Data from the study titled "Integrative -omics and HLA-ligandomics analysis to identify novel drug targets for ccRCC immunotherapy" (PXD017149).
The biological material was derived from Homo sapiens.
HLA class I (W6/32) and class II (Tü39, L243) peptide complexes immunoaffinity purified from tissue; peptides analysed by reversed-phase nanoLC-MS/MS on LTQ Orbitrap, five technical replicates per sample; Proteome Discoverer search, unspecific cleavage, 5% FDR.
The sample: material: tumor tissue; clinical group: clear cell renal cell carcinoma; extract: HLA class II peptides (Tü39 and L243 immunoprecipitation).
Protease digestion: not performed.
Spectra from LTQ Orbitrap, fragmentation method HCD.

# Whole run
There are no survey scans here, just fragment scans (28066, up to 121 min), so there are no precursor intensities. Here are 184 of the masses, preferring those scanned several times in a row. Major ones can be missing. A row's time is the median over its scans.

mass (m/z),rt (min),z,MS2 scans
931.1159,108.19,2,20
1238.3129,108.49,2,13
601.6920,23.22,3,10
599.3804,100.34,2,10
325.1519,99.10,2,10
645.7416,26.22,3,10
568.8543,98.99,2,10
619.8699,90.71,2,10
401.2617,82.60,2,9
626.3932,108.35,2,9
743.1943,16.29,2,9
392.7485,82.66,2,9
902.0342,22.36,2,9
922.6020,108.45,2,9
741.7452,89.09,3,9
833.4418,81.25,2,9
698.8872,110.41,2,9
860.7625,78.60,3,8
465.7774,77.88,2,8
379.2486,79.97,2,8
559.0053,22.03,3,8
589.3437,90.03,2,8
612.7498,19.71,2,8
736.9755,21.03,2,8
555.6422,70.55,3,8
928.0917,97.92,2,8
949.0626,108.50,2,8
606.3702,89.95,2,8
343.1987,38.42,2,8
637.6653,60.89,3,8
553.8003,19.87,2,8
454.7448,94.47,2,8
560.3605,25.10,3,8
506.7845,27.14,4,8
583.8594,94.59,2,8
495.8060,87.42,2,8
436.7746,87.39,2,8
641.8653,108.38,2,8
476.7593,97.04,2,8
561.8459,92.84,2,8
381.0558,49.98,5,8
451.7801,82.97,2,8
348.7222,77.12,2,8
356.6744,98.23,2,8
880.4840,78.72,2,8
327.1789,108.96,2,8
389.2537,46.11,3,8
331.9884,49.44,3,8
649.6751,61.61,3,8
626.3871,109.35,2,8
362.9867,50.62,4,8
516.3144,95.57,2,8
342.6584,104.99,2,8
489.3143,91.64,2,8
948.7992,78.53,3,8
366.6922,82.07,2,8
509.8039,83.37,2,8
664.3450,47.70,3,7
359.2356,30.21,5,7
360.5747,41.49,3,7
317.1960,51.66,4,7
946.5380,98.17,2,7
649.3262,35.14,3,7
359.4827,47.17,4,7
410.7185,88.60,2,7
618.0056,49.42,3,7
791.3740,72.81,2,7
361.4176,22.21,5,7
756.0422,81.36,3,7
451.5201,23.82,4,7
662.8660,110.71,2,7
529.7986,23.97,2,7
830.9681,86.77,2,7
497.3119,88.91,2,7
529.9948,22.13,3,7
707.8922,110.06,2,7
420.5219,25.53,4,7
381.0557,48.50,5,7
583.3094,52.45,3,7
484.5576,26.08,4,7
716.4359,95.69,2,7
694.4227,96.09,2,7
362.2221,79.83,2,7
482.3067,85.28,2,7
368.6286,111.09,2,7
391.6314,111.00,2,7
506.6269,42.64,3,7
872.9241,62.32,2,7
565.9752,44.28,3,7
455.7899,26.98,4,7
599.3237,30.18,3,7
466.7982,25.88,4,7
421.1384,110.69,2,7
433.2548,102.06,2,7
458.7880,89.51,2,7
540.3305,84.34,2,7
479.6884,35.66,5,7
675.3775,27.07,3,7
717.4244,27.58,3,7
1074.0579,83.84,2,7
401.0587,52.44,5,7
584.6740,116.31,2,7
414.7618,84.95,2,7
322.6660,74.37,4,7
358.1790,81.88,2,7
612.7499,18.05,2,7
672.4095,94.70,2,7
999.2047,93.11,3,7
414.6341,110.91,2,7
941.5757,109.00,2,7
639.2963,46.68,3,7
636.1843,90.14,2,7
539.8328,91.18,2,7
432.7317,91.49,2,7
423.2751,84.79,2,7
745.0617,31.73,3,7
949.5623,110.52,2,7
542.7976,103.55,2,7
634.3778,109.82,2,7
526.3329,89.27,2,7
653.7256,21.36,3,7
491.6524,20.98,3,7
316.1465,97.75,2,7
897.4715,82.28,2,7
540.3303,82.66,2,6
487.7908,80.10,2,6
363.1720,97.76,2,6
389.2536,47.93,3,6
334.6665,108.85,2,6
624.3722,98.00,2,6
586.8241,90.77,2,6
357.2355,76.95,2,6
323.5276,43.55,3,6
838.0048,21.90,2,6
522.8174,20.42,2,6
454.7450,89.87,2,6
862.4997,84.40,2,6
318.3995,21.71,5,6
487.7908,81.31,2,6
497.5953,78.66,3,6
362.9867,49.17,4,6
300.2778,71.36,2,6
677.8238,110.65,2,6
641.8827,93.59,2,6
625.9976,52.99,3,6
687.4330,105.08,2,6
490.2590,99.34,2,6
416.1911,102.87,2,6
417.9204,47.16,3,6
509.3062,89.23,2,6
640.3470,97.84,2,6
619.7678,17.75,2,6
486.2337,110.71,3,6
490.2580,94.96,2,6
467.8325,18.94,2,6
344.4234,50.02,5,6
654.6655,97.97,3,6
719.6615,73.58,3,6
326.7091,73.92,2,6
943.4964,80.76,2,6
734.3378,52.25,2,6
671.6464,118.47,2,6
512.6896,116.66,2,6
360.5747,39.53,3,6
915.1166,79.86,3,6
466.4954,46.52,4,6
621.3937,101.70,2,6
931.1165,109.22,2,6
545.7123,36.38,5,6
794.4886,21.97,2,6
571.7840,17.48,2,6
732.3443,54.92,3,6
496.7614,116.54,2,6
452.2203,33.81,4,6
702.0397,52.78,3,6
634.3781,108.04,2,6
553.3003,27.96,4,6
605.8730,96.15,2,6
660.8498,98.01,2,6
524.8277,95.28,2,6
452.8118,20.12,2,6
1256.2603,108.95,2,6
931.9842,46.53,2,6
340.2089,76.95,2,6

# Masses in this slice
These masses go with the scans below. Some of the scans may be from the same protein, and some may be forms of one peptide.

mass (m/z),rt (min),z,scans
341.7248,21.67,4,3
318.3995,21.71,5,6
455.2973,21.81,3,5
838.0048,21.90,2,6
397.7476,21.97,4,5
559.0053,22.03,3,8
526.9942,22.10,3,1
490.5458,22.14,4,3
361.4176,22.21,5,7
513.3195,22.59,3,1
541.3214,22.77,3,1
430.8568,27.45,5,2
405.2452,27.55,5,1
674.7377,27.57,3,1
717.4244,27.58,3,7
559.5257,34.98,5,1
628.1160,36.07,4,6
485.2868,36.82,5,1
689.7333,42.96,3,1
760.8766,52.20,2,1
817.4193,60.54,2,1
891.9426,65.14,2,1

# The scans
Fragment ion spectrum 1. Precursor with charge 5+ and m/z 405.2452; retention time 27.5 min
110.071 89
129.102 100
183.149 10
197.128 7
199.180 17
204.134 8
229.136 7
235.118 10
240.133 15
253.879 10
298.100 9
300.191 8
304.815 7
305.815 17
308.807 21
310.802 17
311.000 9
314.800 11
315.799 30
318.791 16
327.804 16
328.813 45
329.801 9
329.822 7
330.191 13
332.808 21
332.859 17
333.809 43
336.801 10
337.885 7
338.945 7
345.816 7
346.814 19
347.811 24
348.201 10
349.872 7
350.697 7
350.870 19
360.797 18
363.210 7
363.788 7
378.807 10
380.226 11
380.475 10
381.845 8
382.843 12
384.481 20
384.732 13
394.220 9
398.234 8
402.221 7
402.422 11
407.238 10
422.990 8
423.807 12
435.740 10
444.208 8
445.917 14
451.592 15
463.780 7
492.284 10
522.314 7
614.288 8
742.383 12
Matched peaks: {"110.071": "imm(H)", "235.118": "b2", "330.191": "b3-H2O", "348.201": "b3", "350.697": "b6++", "398.234": "b7-H2O++", "407.238": "b7++", "435.740": "y8++", "463.780": "b8++", "492.284": "y9++", "614.288": "y6", "742.383": "y7"}
Rank 1: HPLHSKIIIIKKGHAKDS
How sure: very strong, 99%
Source protein: Insulin-like growth factor-binding protein 3 (IGFBP3, P17936)

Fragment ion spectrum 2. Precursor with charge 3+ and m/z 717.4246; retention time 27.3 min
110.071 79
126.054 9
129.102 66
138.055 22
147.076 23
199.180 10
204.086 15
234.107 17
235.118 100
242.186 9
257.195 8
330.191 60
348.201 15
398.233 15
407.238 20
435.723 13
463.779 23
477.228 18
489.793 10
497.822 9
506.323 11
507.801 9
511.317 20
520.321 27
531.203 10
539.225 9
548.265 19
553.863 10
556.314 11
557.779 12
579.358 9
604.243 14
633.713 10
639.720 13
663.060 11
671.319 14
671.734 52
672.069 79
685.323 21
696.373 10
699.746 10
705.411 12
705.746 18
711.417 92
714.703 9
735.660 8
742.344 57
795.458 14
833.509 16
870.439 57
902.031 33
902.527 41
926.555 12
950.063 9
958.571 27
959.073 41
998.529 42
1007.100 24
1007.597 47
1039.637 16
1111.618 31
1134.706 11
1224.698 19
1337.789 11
Compared with scan 1, this peptide measures about 128.06 Da heavier. Shared peaks include scan 1's b2, b3, b7++ and b8++. Moved by the same mass, divided by the ion's charge: that scan's y6 to 742.344 (y7 here), y7 to 870.439 (y8 here), y9++ to 556.314 (y10++ here).
Matched peaks: {"110.071": "imm(H)", "147.076": "y1", "234.107": "y2", "235.118": "b2", "242.186": "int. KI", "257.195": "int. KK", "330.191": "b3-H2O", "348.201": "b3", "398.233": "b7-H2O++", "407.238": "b7++", "435.723": "y8++", "463.779": "b8++", "477.228": "y4", "511.317": "b9-H2O++", "520.321": "b9++", "548.265": "y5", "556.314": "y10++", "671.734": "y18+++", "672.069": "y18+++ iso1", "685.323": "y6", "711.417": "prec-H2O+++", "742.344": "y7", "795.458": "b7-H2O", "870.439": "y8", "902.031": "y16++", "902.527": "y16++ iso1", "926.555": "b8", "950.063": "b17-H2O++", "958.571": "y17++", "959.073": "b17++", "998.529": "y9", "1007.100": "y18++", "1007.597": "y18++ iso1", "1039.637": "b9", "1111.618": "y10", "1134.706": "b10-H2O", "1224.698": "y11", "1337.789": "y12"}
Rank 1: HPLHSKIIIIKKGHAKDSQ
How sure: very strong, 99%
Source protein: Insulin-like growth factor-binding protein 3 (IGFBP3, P17936)

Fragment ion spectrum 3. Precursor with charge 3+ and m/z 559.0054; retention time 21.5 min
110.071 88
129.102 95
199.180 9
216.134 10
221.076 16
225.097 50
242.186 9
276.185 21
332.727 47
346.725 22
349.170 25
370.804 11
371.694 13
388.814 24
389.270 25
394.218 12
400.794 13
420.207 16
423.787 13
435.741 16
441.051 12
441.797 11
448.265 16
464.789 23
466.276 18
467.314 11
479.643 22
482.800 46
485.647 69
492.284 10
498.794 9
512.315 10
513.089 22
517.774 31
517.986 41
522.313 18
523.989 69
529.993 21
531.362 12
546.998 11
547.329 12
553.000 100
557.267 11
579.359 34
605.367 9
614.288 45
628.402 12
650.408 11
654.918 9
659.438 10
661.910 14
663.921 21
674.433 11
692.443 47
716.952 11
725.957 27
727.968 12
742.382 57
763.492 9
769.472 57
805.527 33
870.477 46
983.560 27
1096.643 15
Against scan 1, this peptide measures about 347.20 Da lighter. Shared peaks include scan 1's y6, y7, y8++ and y9++.
Matched peaks: {"110.071": "imm(H)", "216.134": "int. SK", "221.076": "y2", "225.097": "b2", "242.186": "int. KI", "346.725": "b6++", "349.170": "y3", "371.694": "y7++", "394.218": "int. KGHA", "420.207": "y4", "435.741": "y8++", "448.265": "b4-H2O", "466.276": "b4", "467.314": "b8++", "492.284": "y9++", "531.362": "b9++", "553.000": "prec-H2O+++", "557.267": "y5", "579.359": "b5", "605.367": "y11++", "614.288": "y6", "628.402": "b11++", "654.918": "b12-H2O++", "661.910": "y12++", "663.921": "b12++", "674.433": "b6-H2O", "692.443": "b6", "716.952": "y13-H2O++", "725.957": "y13++", "727.968": "b13++", "742.382": "y7", "769.472": "y14++", "805.527": "b7", "870.477": "y8", "983.560": "y9", "1096.643": "y10"}
Rank 1: HSKIIIIKKGHAKDS
How sure: very strong, 99%
Source protein: Insulin-like growth factor-binding protein 3 (IGFBP3, P17936)

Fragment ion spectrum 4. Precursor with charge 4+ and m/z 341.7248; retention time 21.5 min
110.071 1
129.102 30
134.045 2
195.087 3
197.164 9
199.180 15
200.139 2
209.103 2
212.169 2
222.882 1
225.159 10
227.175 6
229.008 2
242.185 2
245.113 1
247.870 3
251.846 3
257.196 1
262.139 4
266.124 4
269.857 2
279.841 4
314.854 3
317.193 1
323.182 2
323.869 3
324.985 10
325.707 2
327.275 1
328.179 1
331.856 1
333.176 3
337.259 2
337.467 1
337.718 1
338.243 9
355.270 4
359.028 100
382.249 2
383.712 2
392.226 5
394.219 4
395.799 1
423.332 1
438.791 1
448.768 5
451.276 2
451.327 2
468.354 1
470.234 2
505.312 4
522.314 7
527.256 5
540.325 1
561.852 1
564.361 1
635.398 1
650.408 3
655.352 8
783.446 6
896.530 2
Matched peaks: {"110.071": "imm(H)", "134.045": "y1", "225.159": "b2-NH3", "242.185": "b2", "245.113": "y2-NH3", "262.139": "y2", "266.124": "int. GHA", "323.182": "int. KGH", "327.275": "a3", "328.179": "y6++", "333.176": "y3", "337.259": "b3-H2O", "337.467": "prec-NH3++++", "337.718": "prec-NH3++++ iso1", "338.243": "b3-NH3", "355.270": "b3", "383.712": "y7-NH3++", "392.226": "y7++", "394.219": "int. KGHA", "448.768": "y8++", "451.276": "int. KKGH", "451.327": "b4-NH3", "468.354": "b4", "470.234": "y4", "505.312": "y9++", "527.256": "y5", "561.852": "y10++", "655.352": "y6", "783.446": "y7", "896.530": "y8"}
Rank 1: KIIIIKKGHAKD
How sure: very strong, 99%
Source protein: Insulin-like growth factor-binding protein 3 (IGFBP3, P17936)

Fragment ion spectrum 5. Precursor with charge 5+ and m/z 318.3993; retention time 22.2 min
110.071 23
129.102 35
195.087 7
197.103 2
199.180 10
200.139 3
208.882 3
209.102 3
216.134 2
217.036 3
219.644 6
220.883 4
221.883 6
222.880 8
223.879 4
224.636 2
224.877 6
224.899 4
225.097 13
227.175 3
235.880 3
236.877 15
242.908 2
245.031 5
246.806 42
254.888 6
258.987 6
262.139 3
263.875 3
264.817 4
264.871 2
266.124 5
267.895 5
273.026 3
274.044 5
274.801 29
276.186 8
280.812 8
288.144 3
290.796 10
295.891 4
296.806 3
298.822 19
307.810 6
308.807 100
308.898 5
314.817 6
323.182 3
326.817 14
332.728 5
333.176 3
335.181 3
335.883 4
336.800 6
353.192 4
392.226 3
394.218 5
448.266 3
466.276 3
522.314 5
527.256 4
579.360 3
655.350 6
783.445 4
Against scan 3, this peptide measures about 87.03 Da lighter. Shared peaks include that scan's b2, b4 and b5. Shifted by that mass: scan 3's y3 to 262.139 (y2 here), y4 to 333.176 (y3 here), y6 to 527.256 (y5 here), y7 to 655.350 (y6 here), y8 to 783.445 (y7 here).
Matched peaks: {"110.071": "imm(H)", "197.103": "a2", "224.636": "b4-H2O++", "225.097": "b2", "262.139": "y2", "333.176": "y3", "335.181": "b3-H2O", "353.192": "b3", "392.226": "y7++", "448.266": "b4-H2O", "466.276": "b4", "527.256": "y5", "579.360": "b5", "655.350": "y6", "783.445": "y7"}
Rank 1: HSKIIIIKKGHAKD
How sure: very strong, 99%
Source protein: Insulin-like growth factor-binding protein 3 (IGFBP3, P17936)

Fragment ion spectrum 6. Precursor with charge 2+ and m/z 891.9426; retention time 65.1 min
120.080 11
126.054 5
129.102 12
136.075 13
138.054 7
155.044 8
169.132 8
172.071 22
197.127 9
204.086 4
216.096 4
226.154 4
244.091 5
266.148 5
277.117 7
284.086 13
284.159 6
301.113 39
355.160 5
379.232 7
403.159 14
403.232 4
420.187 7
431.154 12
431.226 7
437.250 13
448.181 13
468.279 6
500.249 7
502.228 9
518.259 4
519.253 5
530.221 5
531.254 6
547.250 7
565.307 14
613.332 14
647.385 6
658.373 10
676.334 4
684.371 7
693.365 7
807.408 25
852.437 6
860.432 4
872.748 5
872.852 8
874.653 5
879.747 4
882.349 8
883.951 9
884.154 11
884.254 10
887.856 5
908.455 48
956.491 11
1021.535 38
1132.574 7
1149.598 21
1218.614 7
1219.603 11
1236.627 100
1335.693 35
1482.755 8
Matched peaks: {"120.080": "imm(F)", "136.075": "imm(Y)", "155.044": "b2-NH3", "172.071": "b2", "216.096": "int. SQ", "244.091": "int. NE", "277.117": "int. EF", "284.086": "b3-NH3", "301.113": "b3", "420.187": "a4", "431.154": "b4-NH3", "437.250": "y3", "448.181": "b4", "519.253": "a5", "530.221": "b5-NH3", "547.250": "b5", "565.307": "y4", "676.334": "y5-NH3", "693.365": "y5", "807.408": "y6", "908.455": "y7", "1021.535": "y8", "1132.574": "y9-NH3", "1149.598": "y9", "1218.614": "y10-H2O", "1219.603": "y10-NH3", "1236.627": "y10", "1335.693": "y11", "1482.755": "y12"}
Rank 1: GNEFVSQLTNQQRYV
How sure: very strong, 99%
Source protein: Angiopoietin-2 (ANGPT2, O15123)

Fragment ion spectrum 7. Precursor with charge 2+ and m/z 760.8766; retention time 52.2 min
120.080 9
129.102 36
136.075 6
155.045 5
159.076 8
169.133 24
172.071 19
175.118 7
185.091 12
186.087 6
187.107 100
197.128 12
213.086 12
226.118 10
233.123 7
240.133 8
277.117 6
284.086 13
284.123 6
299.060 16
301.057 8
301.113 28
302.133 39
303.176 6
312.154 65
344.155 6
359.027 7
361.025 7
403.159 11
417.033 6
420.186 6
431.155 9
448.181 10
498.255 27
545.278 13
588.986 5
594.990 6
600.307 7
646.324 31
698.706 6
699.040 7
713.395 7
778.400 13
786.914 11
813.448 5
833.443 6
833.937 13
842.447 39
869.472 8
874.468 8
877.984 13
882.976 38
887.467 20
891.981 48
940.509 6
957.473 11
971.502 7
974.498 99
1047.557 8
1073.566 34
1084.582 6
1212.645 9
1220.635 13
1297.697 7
Against scan 6, the neutral mass is about 262.13 Da lighter. Shared peaks include that scan's b2, b3 and b4. Shifted by that mass: scan 6's y3 to 175.118 (y1 here), y4 to 303.176 (y2 here), y6 to 545.278 (y4 here), y7 to 646.324 (y5 here), y9 to 887.467 (y7 here).
Matched peaks: {"120.080": "imm(F)", "155.045": "b2-NH3", "172.071": "b2", "175.118": "y1", "284.086": "b3-NH3", "301.113": "b3", "303.176": "y2", "420.186": "a4", "431.155": "b4-NH3", "448.181": "b4", "545.278": "y4", "646.324": "y5", "887.467": "y7", "957.473": "y8-NH3", "974.498": "y8", "1073.566": "y9", "1220.635": "y10"}
Rank 1: GNEFVSQLTNQQR
How sure: very strong, 99%
Source protein: Angiopoietin-2 (ANGPT2, O15123)
Probably co-isolated: GTGQKQIWRIEGSNKVPVDPA [z=3] - b2 159.076, y2 187.107, y3 302.133, b4 344.155, y5 498.255, b6 600.307, b7 713.395, b11 1297.697

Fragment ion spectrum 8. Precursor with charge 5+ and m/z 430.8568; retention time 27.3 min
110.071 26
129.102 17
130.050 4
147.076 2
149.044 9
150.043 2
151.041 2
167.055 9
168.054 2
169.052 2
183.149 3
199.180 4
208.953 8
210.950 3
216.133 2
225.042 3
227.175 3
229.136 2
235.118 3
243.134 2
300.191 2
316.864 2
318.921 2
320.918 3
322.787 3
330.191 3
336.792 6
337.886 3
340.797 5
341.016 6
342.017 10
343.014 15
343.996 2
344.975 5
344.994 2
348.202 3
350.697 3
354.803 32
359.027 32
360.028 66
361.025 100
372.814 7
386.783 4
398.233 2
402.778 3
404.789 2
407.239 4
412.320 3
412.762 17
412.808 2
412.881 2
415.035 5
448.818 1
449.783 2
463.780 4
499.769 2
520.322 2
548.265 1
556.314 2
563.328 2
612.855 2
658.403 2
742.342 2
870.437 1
The same neutral mass as scan 2, at another charge and at about the same time. Shared peaks include scan 2's b7++, b8++, b9++, y1, y5, y7, y8 and y10++.
Matched peaks: {"110.071": "imm(H)", "130.050": "y1-NH3", "147.076": "y1", "235.118": "b2", "243.134": "b4++", "330.191": "b3-H2O", "348.202": "b3", "350.697": "b6++", "398.233": "b7-H2O++", "407.239": "b7++", "463.780": "b8++", "499.769": "y9++", "520.322": "b9++", "548.265": "y5", "556.314": "y10++", "612.855": "y11++", "742.342": "y7", "870.437": "y8"}
Rank 1: HPLHSKIIIIKKGHAKDSQ
How sure: strong, 90%
Source protein: Insulin-like growth factor-binding protein 3 (IGFBP3, P17936)

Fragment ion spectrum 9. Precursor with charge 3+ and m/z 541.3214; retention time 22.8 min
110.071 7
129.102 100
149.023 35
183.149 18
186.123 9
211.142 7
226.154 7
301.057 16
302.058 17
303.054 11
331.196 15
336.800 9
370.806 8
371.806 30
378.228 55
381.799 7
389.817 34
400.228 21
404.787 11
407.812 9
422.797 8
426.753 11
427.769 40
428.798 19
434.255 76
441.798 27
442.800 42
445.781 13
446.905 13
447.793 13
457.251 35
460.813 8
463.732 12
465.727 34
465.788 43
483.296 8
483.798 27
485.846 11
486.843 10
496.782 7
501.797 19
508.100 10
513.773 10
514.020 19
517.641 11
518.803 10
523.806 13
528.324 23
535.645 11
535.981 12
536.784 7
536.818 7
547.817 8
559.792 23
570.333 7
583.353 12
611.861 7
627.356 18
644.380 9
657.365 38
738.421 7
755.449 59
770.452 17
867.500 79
Matched peaks: {"378.228": "b7++", "400.228": "y4", "426.753": "b8++", "434.255": "y8++", "457.251": "b4", "483.296": "b9++", "528.324": "y5", "535.645": "prec-NH3+++", "535.981": "prec-NH3+++ iso1", "547.817": "b10++", "570.333": "b5", "583.353": "y11++", "611.861": "b11++", "627.356": "b6", "657.365": "y6", "738.421": "b7-NH3", "755.449": "b7", "770.452": "y7", "867.500": "y8"}
Rank 1: RGKDIGKPIEKGPRA
How sure: very strong, 99%
Source protein: Endothelial differentiation-related factor 1 (EDF1, O60869)

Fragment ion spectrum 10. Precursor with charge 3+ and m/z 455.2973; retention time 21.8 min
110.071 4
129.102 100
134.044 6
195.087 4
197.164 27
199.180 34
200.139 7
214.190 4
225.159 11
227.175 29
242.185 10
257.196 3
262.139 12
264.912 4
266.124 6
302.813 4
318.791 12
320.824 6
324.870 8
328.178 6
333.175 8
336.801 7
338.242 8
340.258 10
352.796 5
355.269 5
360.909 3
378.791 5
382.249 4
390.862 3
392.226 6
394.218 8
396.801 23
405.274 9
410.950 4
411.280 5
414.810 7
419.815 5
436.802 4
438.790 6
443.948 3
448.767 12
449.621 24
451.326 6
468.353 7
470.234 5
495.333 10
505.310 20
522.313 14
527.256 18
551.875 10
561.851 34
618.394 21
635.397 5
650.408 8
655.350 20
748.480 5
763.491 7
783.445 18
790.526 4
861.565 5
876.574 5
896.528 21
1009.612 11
Same neutral mass as scan 4, in a different charge state and at about the same time. Shared peaks include that scan's y6, y6++, y7, y7++, y8, y8++, y9++ and y10++.
Matched peaks: {"110.071": "imm(H)", "134.044": "y1", "195.087": "int. GH", "199.180": "int. II-CO", "200.139": "int. AK", "214.190": "a2", "225.159": "b2-NH3", "227.175": "int. II", "242.185": "b2", "257.196": "int. KK", "262.139": "y2", "266.124": "int. GHA", "328.178": "y6++", "333.175": "y3", "338.242": "b3-NH3", "340.258": "int. III", "355.269": "b3", "392.226": "y7++", "394.218": "int. KGHA", "448.767": "y8++", "449.621": "prec-NH3+++", "451.326": "b4-NH3", "468.353": "b4", "470.234": "y4", "505.310": "y9++", "527.256": "y5", "551.875": "b10++", "561.851": "y10++", "618.394": "y11++", "655.350": "y6", "783.445": "y7", "896.528": "y8", "1009.612": "y9"}
Rank 1: KIIIIKKGHAKD
How sure: very strong, 99%
Source protein: Insulin-like growth factor-binding protein 3 (IGFBP3, P17936)

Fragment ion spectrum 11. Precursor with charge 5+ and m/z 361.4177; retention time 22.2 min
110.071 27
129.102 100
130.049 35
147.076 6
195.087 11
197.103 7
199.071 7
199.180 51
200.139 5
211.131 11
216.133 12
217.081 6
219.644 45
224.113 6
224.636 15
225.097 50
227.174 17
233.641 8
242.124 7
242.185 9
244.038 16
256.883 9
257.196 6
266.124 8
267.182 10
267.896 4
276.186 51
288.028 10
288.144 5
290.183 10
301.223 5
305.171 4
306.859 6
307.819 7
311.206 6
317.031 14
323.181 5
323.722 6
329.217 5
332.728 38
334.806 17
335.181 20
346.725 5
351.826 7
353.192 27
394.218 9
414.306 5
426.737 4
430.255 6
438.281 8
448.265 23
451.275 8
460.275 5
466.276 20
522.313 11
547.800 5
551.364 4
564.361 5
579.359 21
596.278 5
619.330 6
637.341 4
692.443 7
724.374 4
Compared with scan 3, the neutral mass is about 128.06 Da heavier. The peaks in common include that scan's b2, b4, b5, b6 and b6++.
Matched peaks: {"110.071": "imm(H)", "130.049": "y1-NH3", "147.076": "y1", "197.103": "a2", "217.081": "y2-NH3", "224.636": "b4-H2O++", "225.097": "b2", "233.641": "b4++", "266.124": "y5-NH3++", "290.183": "b5++", "311.206": "int. SKI-H2O", "323.181": "int. KGH", "329.217": "int. SKI", "335.181": "b3-H2O", "346.725": "b6++", "353.192": "b3", "394.218": "int. KGHA", "438.281": "a4", "448.265": "b4-H2O", "451.275": "int. KKGH", "466.276": "b4", "547.800": "y10-NH3++", "551.364": "b10-NH3++", "579.359": "b5", "692.443": "b6"}
Rank 1: HSKIIIIKKGHAKDSQ
How sure: strong, 90%
Source protein: Insulin-like growth factor-binding protein 3 (IGFBP3, P17936)

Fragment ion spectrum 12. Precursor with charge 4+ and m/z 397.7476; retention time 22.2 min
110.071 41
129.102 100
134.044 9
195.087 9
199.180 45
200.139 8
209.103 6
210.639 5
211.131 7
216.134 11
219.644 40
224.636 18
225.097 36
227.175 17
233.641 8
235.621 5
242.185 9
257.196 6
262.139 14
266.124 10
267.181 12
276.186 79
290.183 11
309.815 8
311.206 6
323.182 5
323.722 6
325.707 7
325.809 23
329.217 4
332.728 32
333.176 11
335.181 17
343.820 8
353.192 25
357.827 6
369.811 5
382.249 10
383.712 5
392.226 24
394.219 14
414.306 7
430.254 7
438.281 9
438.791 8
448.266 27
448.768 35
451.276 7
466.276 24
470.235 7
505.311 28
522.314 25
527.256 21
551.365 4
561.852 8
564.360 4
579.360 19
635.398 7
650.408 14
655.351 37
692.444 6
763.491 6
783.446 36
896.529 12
The same neutral mass as scan 5, in a different charge state and at about the same time. The peaks in common include that scan's b4, b5, y2, y3, y5, y6, y7 and y7++.
Matched peaks: {"110.071": "imm(H)", "134.044": "y1", "195.087": "int. GH", "199.180": "int. II-CO", "200.139": "int. AK", "209.103": "int. HA", "216.134": "int. SK", "224.636": "b4-H2O++", "225.097": "b2", "227.175": "int. II", "233.641": "b4++", "235.621": "y4++", "242.185": "int. KI", "257.196": "int. KK", "262.139": "y2", "266.124": "int. GHA", "290.183": "b5++", "311.206": "int. SKI-H2O", "323.182": "int. KGH", "329.217": "int. SKI", "333.176": "y3", "335.181": "b3-H2O", "353.192": "b3", "383.712": "y7-NH3++", "392.226": "y7++", "394.219": "int. KGHA", "438.281": "a4", "448.266": "b4-H2O", "448.768": "y8++", "451.276": "int. KKGH", "466.276": "b4", "470.235": "y4", "505.311": "y9++", "527.256": "y5", "551.365": "b10-NH3++", "561.852": "y10++", "579.360": "b5", "655.351": "y6", "692.444": "b6", "783.446": "y7", "896.529": "y8"}
Rank 1: HSKIIIIKKGHAKD
How sure: very strong, 99%
Source protein: Insulin-like growth factor-binding protein 3 (IGFBP3, P17936)

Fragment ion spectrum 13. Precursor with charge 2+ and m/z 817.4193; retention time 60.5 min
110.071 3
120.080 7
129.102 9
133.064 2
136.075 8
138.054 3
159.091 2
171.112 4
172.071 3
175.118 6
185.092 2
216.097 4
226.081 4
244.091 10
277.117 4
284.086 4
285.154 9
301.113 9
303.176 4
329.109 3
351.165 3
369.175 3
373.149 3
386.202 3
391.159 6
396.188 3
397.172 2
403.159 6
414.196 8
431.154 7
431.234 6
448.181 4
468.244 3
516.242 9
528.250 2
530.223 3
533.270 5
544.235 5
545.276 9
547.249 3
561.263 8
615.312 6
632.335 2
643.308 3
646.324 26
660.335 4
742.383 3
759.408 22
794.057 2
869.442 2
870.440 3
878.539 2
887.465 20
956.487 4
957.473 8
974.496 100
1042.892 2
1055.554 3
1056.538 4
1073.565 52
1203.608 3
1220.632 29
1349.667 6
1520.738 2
Compared with scan 7, the neutral mass is about 113.09 Da heavier. The peaks in common include scan 7's y1, y2, y4, y5, y7, y8, y9 and y10. Moved by the same mass: scan 7's b2 to 285.154 (b3 here), b3 to 414.196 (b4 here), b4 to 561.263 (b5 here).
Matched peaks: {"120.080": "imm(F)", "171.112": "b2", "172.071": "int. GN", "175.118": "y1", "216.097": "int. SQ", "226.081": "int. NE-H2O", "244.091": "int. NE", "277.117": "int. EF", "285.154": "b3", "301.113": "int. GNE", "303.176": "y2", "373.149": "int. NEF-H2O", "386.202": "a4", "391.159": "int. NEF", "396.188": "b4-H2O", "397.172": "b4-NH3", "414.196": "b4", "431.234": "y3", "448.181": "int. GNEF", "528.250": "y4-NH3", "533.270": "a5", "544.235": "b5-NH3", "545.276": "y4", "561.263": "b5", "632.335": "a6", "643.308": "b6-NH3", "646.324": "y5", "660.335": "b6", "742.383": "y6-NH3", "759.408": "y6", "870.440": "y7-NH3", "887.465": "y7", "956.487": "y8-H2O", "957.473": "y8-NH3", "974.496": "y8", "1055.554": "y9-H2O", "1056.538": "y9-NH3", "1073.565": "y9", "1220.632": "y10", "1349.667": "y11", "1520.738": "y13"}
Rank 1: LGNEFVSQLTNQQR
How sure: very strong, 99%
Source protein: Angiopoietin-2 (ANGPT2, O15123)

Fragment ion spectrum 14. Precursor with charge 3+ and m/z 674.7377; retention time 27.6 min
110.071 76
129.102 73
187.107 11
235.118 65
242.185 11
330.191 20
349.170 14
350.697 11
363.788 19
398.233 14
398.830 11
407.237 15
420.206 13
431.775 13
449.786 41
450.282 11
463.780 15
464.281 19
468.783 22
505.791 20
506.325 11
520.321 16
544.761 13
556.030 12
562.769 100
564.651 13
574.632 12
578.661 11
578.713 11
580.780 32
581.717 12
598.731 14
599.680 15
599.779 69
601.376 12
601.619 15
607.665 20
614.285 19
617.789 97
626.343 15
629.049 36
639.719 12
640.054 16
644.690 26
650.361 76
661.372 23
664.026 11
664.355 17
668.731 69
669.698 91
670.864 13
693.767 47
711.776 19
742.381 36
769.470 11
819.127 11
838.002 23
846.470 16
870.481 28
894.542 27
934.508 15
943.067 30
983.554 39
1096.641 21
The same neutral mass as scan 1, at another charge and at about the same time. The peaks in common include scan 1's b2, b6++, b7++, b8++, y6 and y7.
Matched peaks: {"110.071": "imm(H)", "235.118": "b2", "330.191": "b3-H2O", "349.170": "y3", "350.697": "b6++", "398.233": "b7-H2O++", "407.237": "b7++", "420.206": "y4", "463.780": "b8++", "520.321": "b9++", "614.285": "y6", "629.049": "y17+++", "668.731": "prec-H2O+++", "742.381": "y7", "769.470": "y14++", "838.002": "y15++", "870.481": "y8", "894.542": "y16++", "943.067": "y17++", "983.554": "y9", "1096.641": "y10"}
Rank 1: HPLHSKIIIIKKGHAKDS
How sure: very strong, 99%
Source protein: Insulin-like growth factor-binding protein 3 (IGFBP3, P17936)

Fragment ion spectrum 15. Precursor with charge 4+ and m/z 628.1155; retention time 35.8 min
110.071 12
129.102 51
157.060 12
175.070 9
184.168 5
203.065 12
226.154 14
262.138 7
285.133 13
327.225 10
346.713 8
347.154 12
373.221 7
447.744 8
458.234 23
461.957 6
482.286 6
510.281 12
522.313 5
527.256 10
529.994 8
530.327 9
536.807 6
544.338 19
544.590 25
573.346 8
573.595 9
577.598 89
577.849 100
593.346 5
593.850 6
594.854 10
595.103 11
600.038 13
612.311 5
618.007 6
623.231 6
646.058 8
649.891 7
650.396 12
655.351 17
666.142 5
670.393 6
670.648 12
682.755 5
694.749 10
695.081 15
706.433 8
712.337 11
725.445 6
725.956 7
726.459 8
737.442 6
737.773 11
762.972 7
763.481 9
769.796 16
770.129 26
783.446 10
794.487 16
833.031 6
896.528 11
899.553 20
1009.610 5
Against scan 12, the neutral mass is about 921.47 Da heavier. The peaks in common include that scan's y2, y5, y6, y7 and y8.
Matched peaks: {"110.071": "imm(H)", "175.070": "a2", "203.065": "b2", "262.138": "y2", "373.221": "int. PKF", "510.281": "int. PKFH", "527.256": "y5", "529.994": "y14+++", "530.327": "y14+++ iso1", "577.598": "y20++++", "577.849": "y20++++ iso1", "600.038": "y16+++", "655.351": "y6", "694.749": "y18+++", "695.081": "y18+++ iso1", "712.337": "b6", "725.956": "y13++", "726.459": "y13++ iso1", "737.442": "y19+++", "737.773": "y19+++ iso1", "769.796": "y20+++", "770.129": "y20+++ iso1", "783.446": "y7", "794.487": "y14++", "896.528": "y8", "899.553": "y16++", "1009.610": "y9"}
Rank 1: SDPKFHPLHSKIIIIKKGHAKD
How sure: very strong, 99%
Source protein: Insulin-like growth factor-binding protein 3 (IGFBP3, P17936)

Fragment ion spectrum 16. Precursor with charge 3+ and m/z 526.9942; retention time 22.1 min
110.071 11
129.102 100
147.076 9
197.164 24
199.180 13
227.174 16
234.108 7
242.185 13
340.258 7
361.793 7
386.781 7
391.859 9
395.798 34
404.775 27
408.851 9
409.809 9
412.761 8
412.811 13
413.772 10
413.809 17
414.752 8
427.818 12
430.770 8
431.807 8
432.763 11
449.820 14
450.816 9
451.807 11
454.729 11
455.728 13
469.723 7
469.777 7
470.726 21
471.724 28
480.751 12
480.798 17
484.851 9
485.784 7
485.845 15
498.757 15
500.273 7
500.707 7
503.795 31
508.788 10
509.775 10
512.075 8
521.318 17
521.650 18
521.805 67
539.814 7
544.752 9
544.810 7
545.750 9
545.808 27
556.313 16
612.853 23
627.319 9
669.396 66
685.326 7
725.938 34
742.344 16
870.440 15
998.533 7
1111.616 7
Compared with scan 4, this peptide measures about 215.09 Da heavier. Shared peaks include scan 4's b2. Moved by the same mass: that scan's y4 to 685.326 (y6 here), y5 to 742.344 (y7 here), y6 to 870.440 (y8 here), y7 to 998.533 (y9 here), y8 to 1111.616 (y10 here).
Matched peaks: {"110.071": "imm(H)", "147.076": "y1", "234.108": "y2", "242.185": "b2", "340.258": "int. III", "521.318": "prec-NH3+++", "521.650": "prec-NH3+++ iso1", "556.313": "y10++", "612.853": "y11++", "669.396": "y12++", "685.326": "y6", "725.938": "y13++", "742.344": "y7", "870.440": "y8", "998.533": "y9", "1111.616": "y10"}
Rank 1: KIIIIKKGHAKDSQ
How sure: very strong, 99%
Source protein: Insulin-like growth factor-binding protein 3 (IGFBP3, P17936)

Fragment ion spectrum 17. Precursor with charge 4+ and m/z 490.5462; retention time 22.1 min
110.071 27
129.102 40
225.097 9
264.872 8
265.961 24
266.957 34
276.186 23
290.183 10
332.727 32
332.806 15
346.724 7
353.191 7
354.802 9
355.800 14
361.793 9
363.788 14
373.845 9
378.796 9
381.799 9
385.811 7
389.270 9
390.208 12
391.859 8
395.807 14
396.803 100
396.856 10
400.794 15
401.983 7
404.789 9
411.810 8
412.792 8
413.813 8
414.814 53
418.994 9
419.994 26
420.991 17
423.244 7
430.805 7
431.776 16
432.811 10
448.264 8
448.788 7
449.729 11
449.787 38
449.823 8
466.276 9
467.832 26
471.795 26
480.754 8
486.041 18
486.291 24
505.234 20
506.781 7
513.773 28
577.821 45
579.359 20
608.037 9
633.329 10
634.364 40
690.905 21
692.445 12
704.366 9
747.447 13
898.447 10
Against scan 11, the neutral mass is about 156.10 Da heavier. The peaks in common include scan 11's b2, b3, b4, b5, b5++, b6 and b6++.
Matched peaks: {"110.071": "imm(H)", "225.097": "b2", "290.183": "b5++", "346.724": "b6++", "353.191": "b3", "390.208": "y3", "423.244": "y11+++", "448.264": "b4-H2O", "449.729": "y8++", "466.276": "b4", "486.041": "prec-H2O++++", "486.291": "prec-NH3++++", "505.234": "y4", "513.773": "y9++", "577.821": "y10++", "579.359": "b5", "608.037": "y16+++", "633.329": "y5", "634.364": "y11++", "690.905": "y12++", "692.445": "b6", "704.366": "y6", "747.447": "y13++", "898.447": "y8"}
Rank 1: HSKIIIIKKGHAKDSQR
How sure: very strong, 99%
Source protein: Insulin-like growth factor-binding protein 3 (IGFBP3, P17936)

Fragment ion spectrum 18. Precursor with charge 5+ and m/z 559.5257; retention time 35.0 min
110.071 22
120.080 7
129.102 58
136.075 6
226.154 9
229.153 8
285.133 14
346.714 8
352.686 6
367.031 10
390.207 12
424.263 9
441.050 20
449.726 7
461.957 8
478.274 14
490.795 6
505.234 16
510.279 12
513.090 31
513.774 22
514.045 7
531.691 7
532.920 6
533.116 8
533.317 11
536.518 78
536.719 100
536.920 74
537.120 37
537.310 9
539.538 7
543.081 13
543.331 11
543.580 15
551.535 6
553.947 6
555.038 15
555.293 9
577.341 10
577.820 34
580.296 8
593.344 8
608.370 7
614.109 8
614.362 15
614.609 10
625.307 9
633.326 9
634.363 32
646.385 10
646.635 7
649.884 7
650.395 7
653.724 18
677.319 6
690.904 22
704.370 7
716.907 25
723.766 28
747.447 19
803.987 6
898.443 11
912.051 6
Relative to scan 17, the neutral mass is about 834.44 Da heavier. The peaks in common include scan 17's y6, y8, y8++, y9++, y10++, y11++, y12++ and y13++.
Matched peaks: {"110.071": "imm(H)", "120.080": "imm(F)", "352.686": "y6++", "390.207": "y3", "449.726": "y8++", "505.234": "y4", "510.279": "int. PKFH", "513.774": "y9++", "536.518": "y23^5", "536.719": "y23^5 iso1", "536.920": "y23^5 iso2", "537.120": "y23^5 iso3", "577.820": "y10++", "625.307": "b5", "633.326": "y5", "634.363": "y11++", "653.724": "y17+++", "690.904": "y12++", "704.370": "y6", "723.766": "y19+++", "747.447": "y13++", "803.987": "y14++", "898.443": "y8"}
Rank 1: DPKFHPLHSKIIIIKKGHAKDSQR
How sure: very strong, 99%
Source protein: Insulin-like growth factor-binding protein 3 (IGFBP3, P17936)

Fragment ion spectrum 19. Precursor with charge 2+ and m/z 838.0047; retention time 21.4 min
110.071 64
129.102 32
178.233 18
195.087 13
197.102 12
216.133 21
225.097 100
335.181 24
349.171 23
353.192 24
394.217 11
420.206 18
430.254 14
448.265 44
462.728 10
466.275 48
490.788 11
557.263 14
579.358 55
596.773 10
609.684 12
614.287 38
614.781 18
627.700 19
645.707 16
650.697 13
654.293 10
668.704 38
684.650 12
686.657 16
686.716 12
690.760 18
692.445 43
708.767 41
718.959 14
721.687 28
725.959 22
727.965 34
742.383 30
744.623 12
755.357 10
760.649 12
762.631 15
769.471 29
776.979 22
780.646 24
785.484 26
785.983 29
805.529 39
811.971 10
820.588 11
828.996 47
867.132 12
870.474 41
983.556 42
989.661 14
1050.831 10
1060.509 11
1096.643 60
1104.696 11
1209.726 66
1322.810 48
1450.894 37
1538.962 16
Same neutral mass as scan 3, in a different charge state and at about the same time. Recurring here: that scan's y5, y6, y7, y8, y9, y10, y13++ and y14++.
Matched peaks: {"110.071": "imm(H)", "195.087": "int. GH", "197.102": "a2", "216.133": "int. SK", "225.097": "b2", "335.181": "b3-H2O", "349.171": "y3", "353.192": "b3", "394.217": "int. KGHA", "420.206": "y4", "448.265": "b4-H2O", "466.275": "b4", "557.263": "y5", "579.358": "b5", "614.287": "y6", "692.445": "b6", "718.959": "b13-H2O++", "725.959": "y13++", "727.965": "b13++", "742.383": "y7", "769.471": "y14++", "785.484": "b14++", "785.983": "b14++ iso1", "805.529": "b7", "828.996": "prec-H2O++", "870.474": "y8", "983.556": "y9", "1096.643": "y10", "1209.726": "y11", "1322.810": "y12", "1450.894": "y13"}
Rank 1: HSKIIIIKKGHAKDS
How sure: very strong, 99%
Source protein: Insulin-like growth factor-binding protein 3 (IGFBP3, P17936)

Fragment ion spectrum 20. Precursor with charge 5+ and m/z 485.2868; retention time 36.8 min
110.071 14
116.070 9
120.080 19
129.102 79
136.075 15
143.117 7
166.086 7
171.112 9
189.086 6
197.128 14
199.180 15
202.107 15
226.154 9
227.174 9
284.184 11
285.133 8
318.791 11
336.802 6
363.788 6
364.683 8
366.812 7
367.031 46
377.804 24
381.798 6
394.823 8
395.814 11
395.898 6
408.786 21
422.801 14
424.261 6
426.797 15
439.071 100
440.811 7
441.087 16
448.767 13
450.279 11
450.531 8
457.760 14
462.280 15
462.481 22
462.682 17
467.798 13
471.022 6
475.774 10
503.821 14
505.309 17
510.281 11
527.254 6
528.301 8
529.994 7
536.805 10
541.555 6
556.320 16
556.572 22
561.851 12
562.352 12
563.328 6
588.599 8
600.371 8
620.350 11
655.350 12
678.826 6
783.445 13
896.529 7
Compared with scan 15, the neutral mass is about 87.04 Da lighter. Recurring here: scan 15's y5, y6, y7, y8 and y14+++.
Matched peaks: {"110.071": "imm(H)", "120.080": "imm(F)", "448.767": "y8++", "462.280": "y20^5", "462.481": "y20^5 iso1", "462.682": "y20^5 iso2", "505.309": "y9++", "527.254": "y5", "529.994": "y14+++", "561.851": "y10++", "562.352": "y10++ iso1", "655.350": "y6", "783.445": "y7", "896.529": "y8"}
Rank 1: DPKFHPLHSKIIIIKKGHAKD
How sure: strong, 90%
Source protein: Insulin-like growth factor-binding protein 3 (IGFBP3, P17936)

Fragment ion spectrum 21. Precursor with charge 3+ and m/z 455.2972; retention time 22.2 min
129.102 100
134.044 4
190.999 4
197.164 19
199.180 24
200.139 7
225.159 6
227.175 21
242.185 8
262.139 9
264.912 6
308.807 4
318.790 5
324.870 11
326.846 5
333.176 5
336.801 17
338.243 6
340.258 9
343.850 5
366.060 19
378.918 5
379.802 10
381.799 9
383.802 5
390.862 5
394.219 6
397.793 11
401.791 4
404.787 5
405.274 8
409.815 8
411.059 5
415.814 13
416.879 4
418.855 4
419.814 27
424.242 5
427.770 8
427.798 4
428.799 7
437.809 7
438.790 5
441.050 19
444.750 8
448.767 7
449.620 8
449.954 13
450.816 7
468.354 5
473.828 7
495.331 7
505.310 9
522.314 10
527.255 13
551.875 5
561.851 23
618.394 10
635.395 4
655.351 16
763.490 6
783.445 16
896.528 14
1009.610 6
Same precursor as scan 10 and at about the same time. Recurring here: that scan's y6, y7, y8, y8++, y9, y9++, y10++ and y11++.
Matched peaks: {"134.044": "y1", "225.159": "b2-NH3", "242.185": "b2", "262.139": "y2", "333.176": "y3", "338.243": "b3-NH3", "340.258": "int. III", "394.219": "int. KGHA", "448.767": "y8++", "449.620": "prec-NH3+++", "449.954": "prec-NH3+++ iso1", "468.354": "b4", "505.310": "y9++", "527.255": "y5", "551.875": "b10++", "561.851": "y10++", "618.394": "y11++", "655.351": "y6", "783.445": "y7", "896.528": "y8", "1009.610": "y9"}
Rank 1: KIIIIKKGHAKD
How sure: very strong, 99%
Source protein: Insulin-like growth factor-binding protein 3 (IGFBP3, P17936)

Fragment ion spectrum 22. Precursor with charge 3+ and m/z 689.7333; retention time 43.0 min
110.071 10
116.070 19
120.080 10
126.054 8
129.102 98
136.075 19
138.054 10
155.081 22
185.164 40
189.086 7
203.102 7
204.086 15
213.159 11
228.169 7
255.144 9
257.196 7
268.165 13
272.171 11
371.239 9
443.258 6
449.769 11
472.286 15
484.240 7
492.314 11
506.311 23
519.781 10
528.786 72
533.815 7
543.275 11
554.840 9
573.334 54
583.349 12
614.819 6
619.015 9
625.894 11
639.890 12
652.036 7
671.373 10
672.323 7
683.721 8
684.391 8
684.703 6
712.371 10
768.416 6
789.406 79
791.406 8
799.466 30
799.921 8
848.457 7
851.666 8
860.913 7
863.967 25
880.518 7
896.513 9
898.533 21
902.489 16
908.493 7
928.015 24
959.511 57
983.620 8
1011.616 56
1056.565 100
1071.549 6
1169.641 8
Matched peaks: {"155.081": "int. PG", "185.164": "a2", "203.102": "int. TT", "213.159": "b2", "228.169": "int. VK", "255.144": "y2-NH3", "257.196": "int. KK", "268.165": "int. IPG", "272.171": "y2", "371.239": "y3", "443.258": "int. KKGE", "449.769": "b8++", "472.286": "y4", "484.240": "int. PGLTD", "506.311": "b9++", "519.781": "y10-H2O++", "528.786": "y10++", "554.840": "b10++", "573.334": "y5", "583.349": "b11++", "619.015": "y17+++", "639.890": "b12++", "652.036": "y18+++", "683.721": "prec-H2O+++", "789.406": "y7", "791.406": "y15-NH3++", "799.921": "y15++", "863.967": "y16++", "880.518": "b8-H2O", "898.533": "b8", "902.489": "y8", "928.015": "y17++", "959.511": "y9", "983.620": "a9", "1011.616": "b9", "1056.565": "y10", "1169.641": "y11"}
Rank 1: IVKKGEKDIPGLTDTTVPR
How sure: very strong, 99%
Source protein: Small ribosomal subunit protein eS6 (RPS6, P62753)

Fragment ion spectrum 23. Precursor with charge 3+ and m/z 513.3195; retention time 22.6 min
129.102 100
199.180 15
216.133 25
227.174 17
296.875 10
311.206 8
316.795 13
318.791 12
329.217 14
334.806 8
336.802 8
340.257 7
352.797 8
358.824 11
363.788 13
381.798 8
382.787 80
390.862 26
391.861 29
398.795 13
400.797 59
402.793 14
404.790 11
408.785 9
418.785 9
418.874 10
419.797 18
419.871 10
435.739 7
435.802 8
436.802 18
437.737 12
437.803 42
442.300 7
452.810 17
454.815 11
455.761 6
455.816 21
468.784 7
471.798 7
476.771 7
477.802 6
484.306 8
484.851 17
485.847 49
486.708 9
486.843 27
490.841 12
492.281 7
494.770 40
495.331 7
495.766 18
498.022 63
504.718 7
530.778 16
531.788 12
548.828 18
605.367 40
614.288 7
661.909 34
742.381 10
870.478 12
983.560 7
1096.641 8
Against scan 3, this peptide measures about 137.06 Da lighter. Recurring here: scan 3's y7, y8, y8++, y9, y9++, y10, y11++ and y12++. Moved by the same mass: that scan's b4 to 329.217 (b3 here), b5 to 442.300 (b4 here).
Matched peaks: {"216.133": "b2", "311.206": "b3-H2O", "329.217": "b3", "435.739": "y8++", "442.300": "b4", "484.306": "y13+++", "492.281": "y9++", "548.828": "y10++", "605.367": "y11++", "614.288": "y6", "661.909": "y12++", "742.381": "y7", "870.478": "y8", "983.560": "y9", "1096.641": "y10"}
Rank 1: SKIIIIKKGHAKDS
How sure: very strong, 99%
Source protein: Insulin-like growth factor-binding protein 3 (IGFBP3, P17936)

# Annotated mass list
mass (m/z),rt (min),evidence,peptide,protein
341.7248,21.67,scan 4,KIIIIKKGHAKD,IGFBP3
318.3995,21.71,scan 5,HSKIIIIKKGHAKD,IGFBP3
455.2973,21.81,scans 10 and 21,KIIIIKKGHAKD,IGFBP3
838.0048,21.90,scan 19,HSKIIIIKKGHAKDS,IGFBP3
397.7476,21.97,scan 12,HSKIIIIKKGHAKD,IGFBP3
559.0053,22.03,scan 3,HSKIIIIKKGHAKDS,IGFBP3
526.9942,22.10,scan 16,KIIIIKKGHAKDSQ,IGFBP3
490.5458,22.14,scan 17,HSKIIIIKKGHAKDSQR,IGFBP3
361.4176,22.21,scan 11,HSKIIIIKKGHAKDSQ,IGFBP3
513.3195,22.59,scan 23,SKIIIIKKGHAKDS,IGFBP3
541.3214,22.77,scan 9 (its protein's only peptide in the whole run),RGKDIGKPIEKGPRA,EDF1 (rests on one peptide)
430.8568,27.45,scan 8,HPLHSKIIIIKKGHAKDSQ,IGFBP3
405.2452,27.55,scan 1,HPLHSKIIIIKKGHAKDS,IGFBP3
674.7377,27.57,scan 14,HPLHSKIIIIKKGHAKDS,IGFBP3
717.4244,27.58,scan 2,HPLHSKIIIIKKGHAKDSQ,IGFBP3
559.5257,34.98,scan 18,DPKFHPLHSKIIIIKKGHAKDSQR,IGFBP3
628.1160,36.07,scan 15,SDPKFHPLHSKIIIIKKGHAKD,IGFBP3
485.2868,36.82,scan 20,DPKFHPLHSKIIIIKKGHAKD,IGFBP3
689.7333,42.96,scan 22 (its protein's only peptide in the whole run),IVKKGEKDIPGLTDTTVPR,RPS6 (rests on one peptide)
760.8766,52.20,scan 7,GNEFVSQLTNQQR,ANGPT2
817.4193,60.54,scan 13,LGNEFVSQLTNQQR,ANGPT2
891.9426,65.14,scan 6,GNEFVSQLTNQQRYV,ANGPT2

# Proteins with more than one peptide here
- Scans 1, 2, 3, 4, 5, 8, 10, 11, 12, 14, 15, 16, 17, 18, 19, 20, 21 and 23: 12 peptides of Insulin-like growth factor-binding protein 3 (IGFBP3, P17936). These scans cover residues 161-185 of its 291 residues.
- Scans 6, 7 and 13: 3 peptides of Angiopoietin-2 (ANGPT2, O15123). These scans cover residues 355-370 of its 496 residues.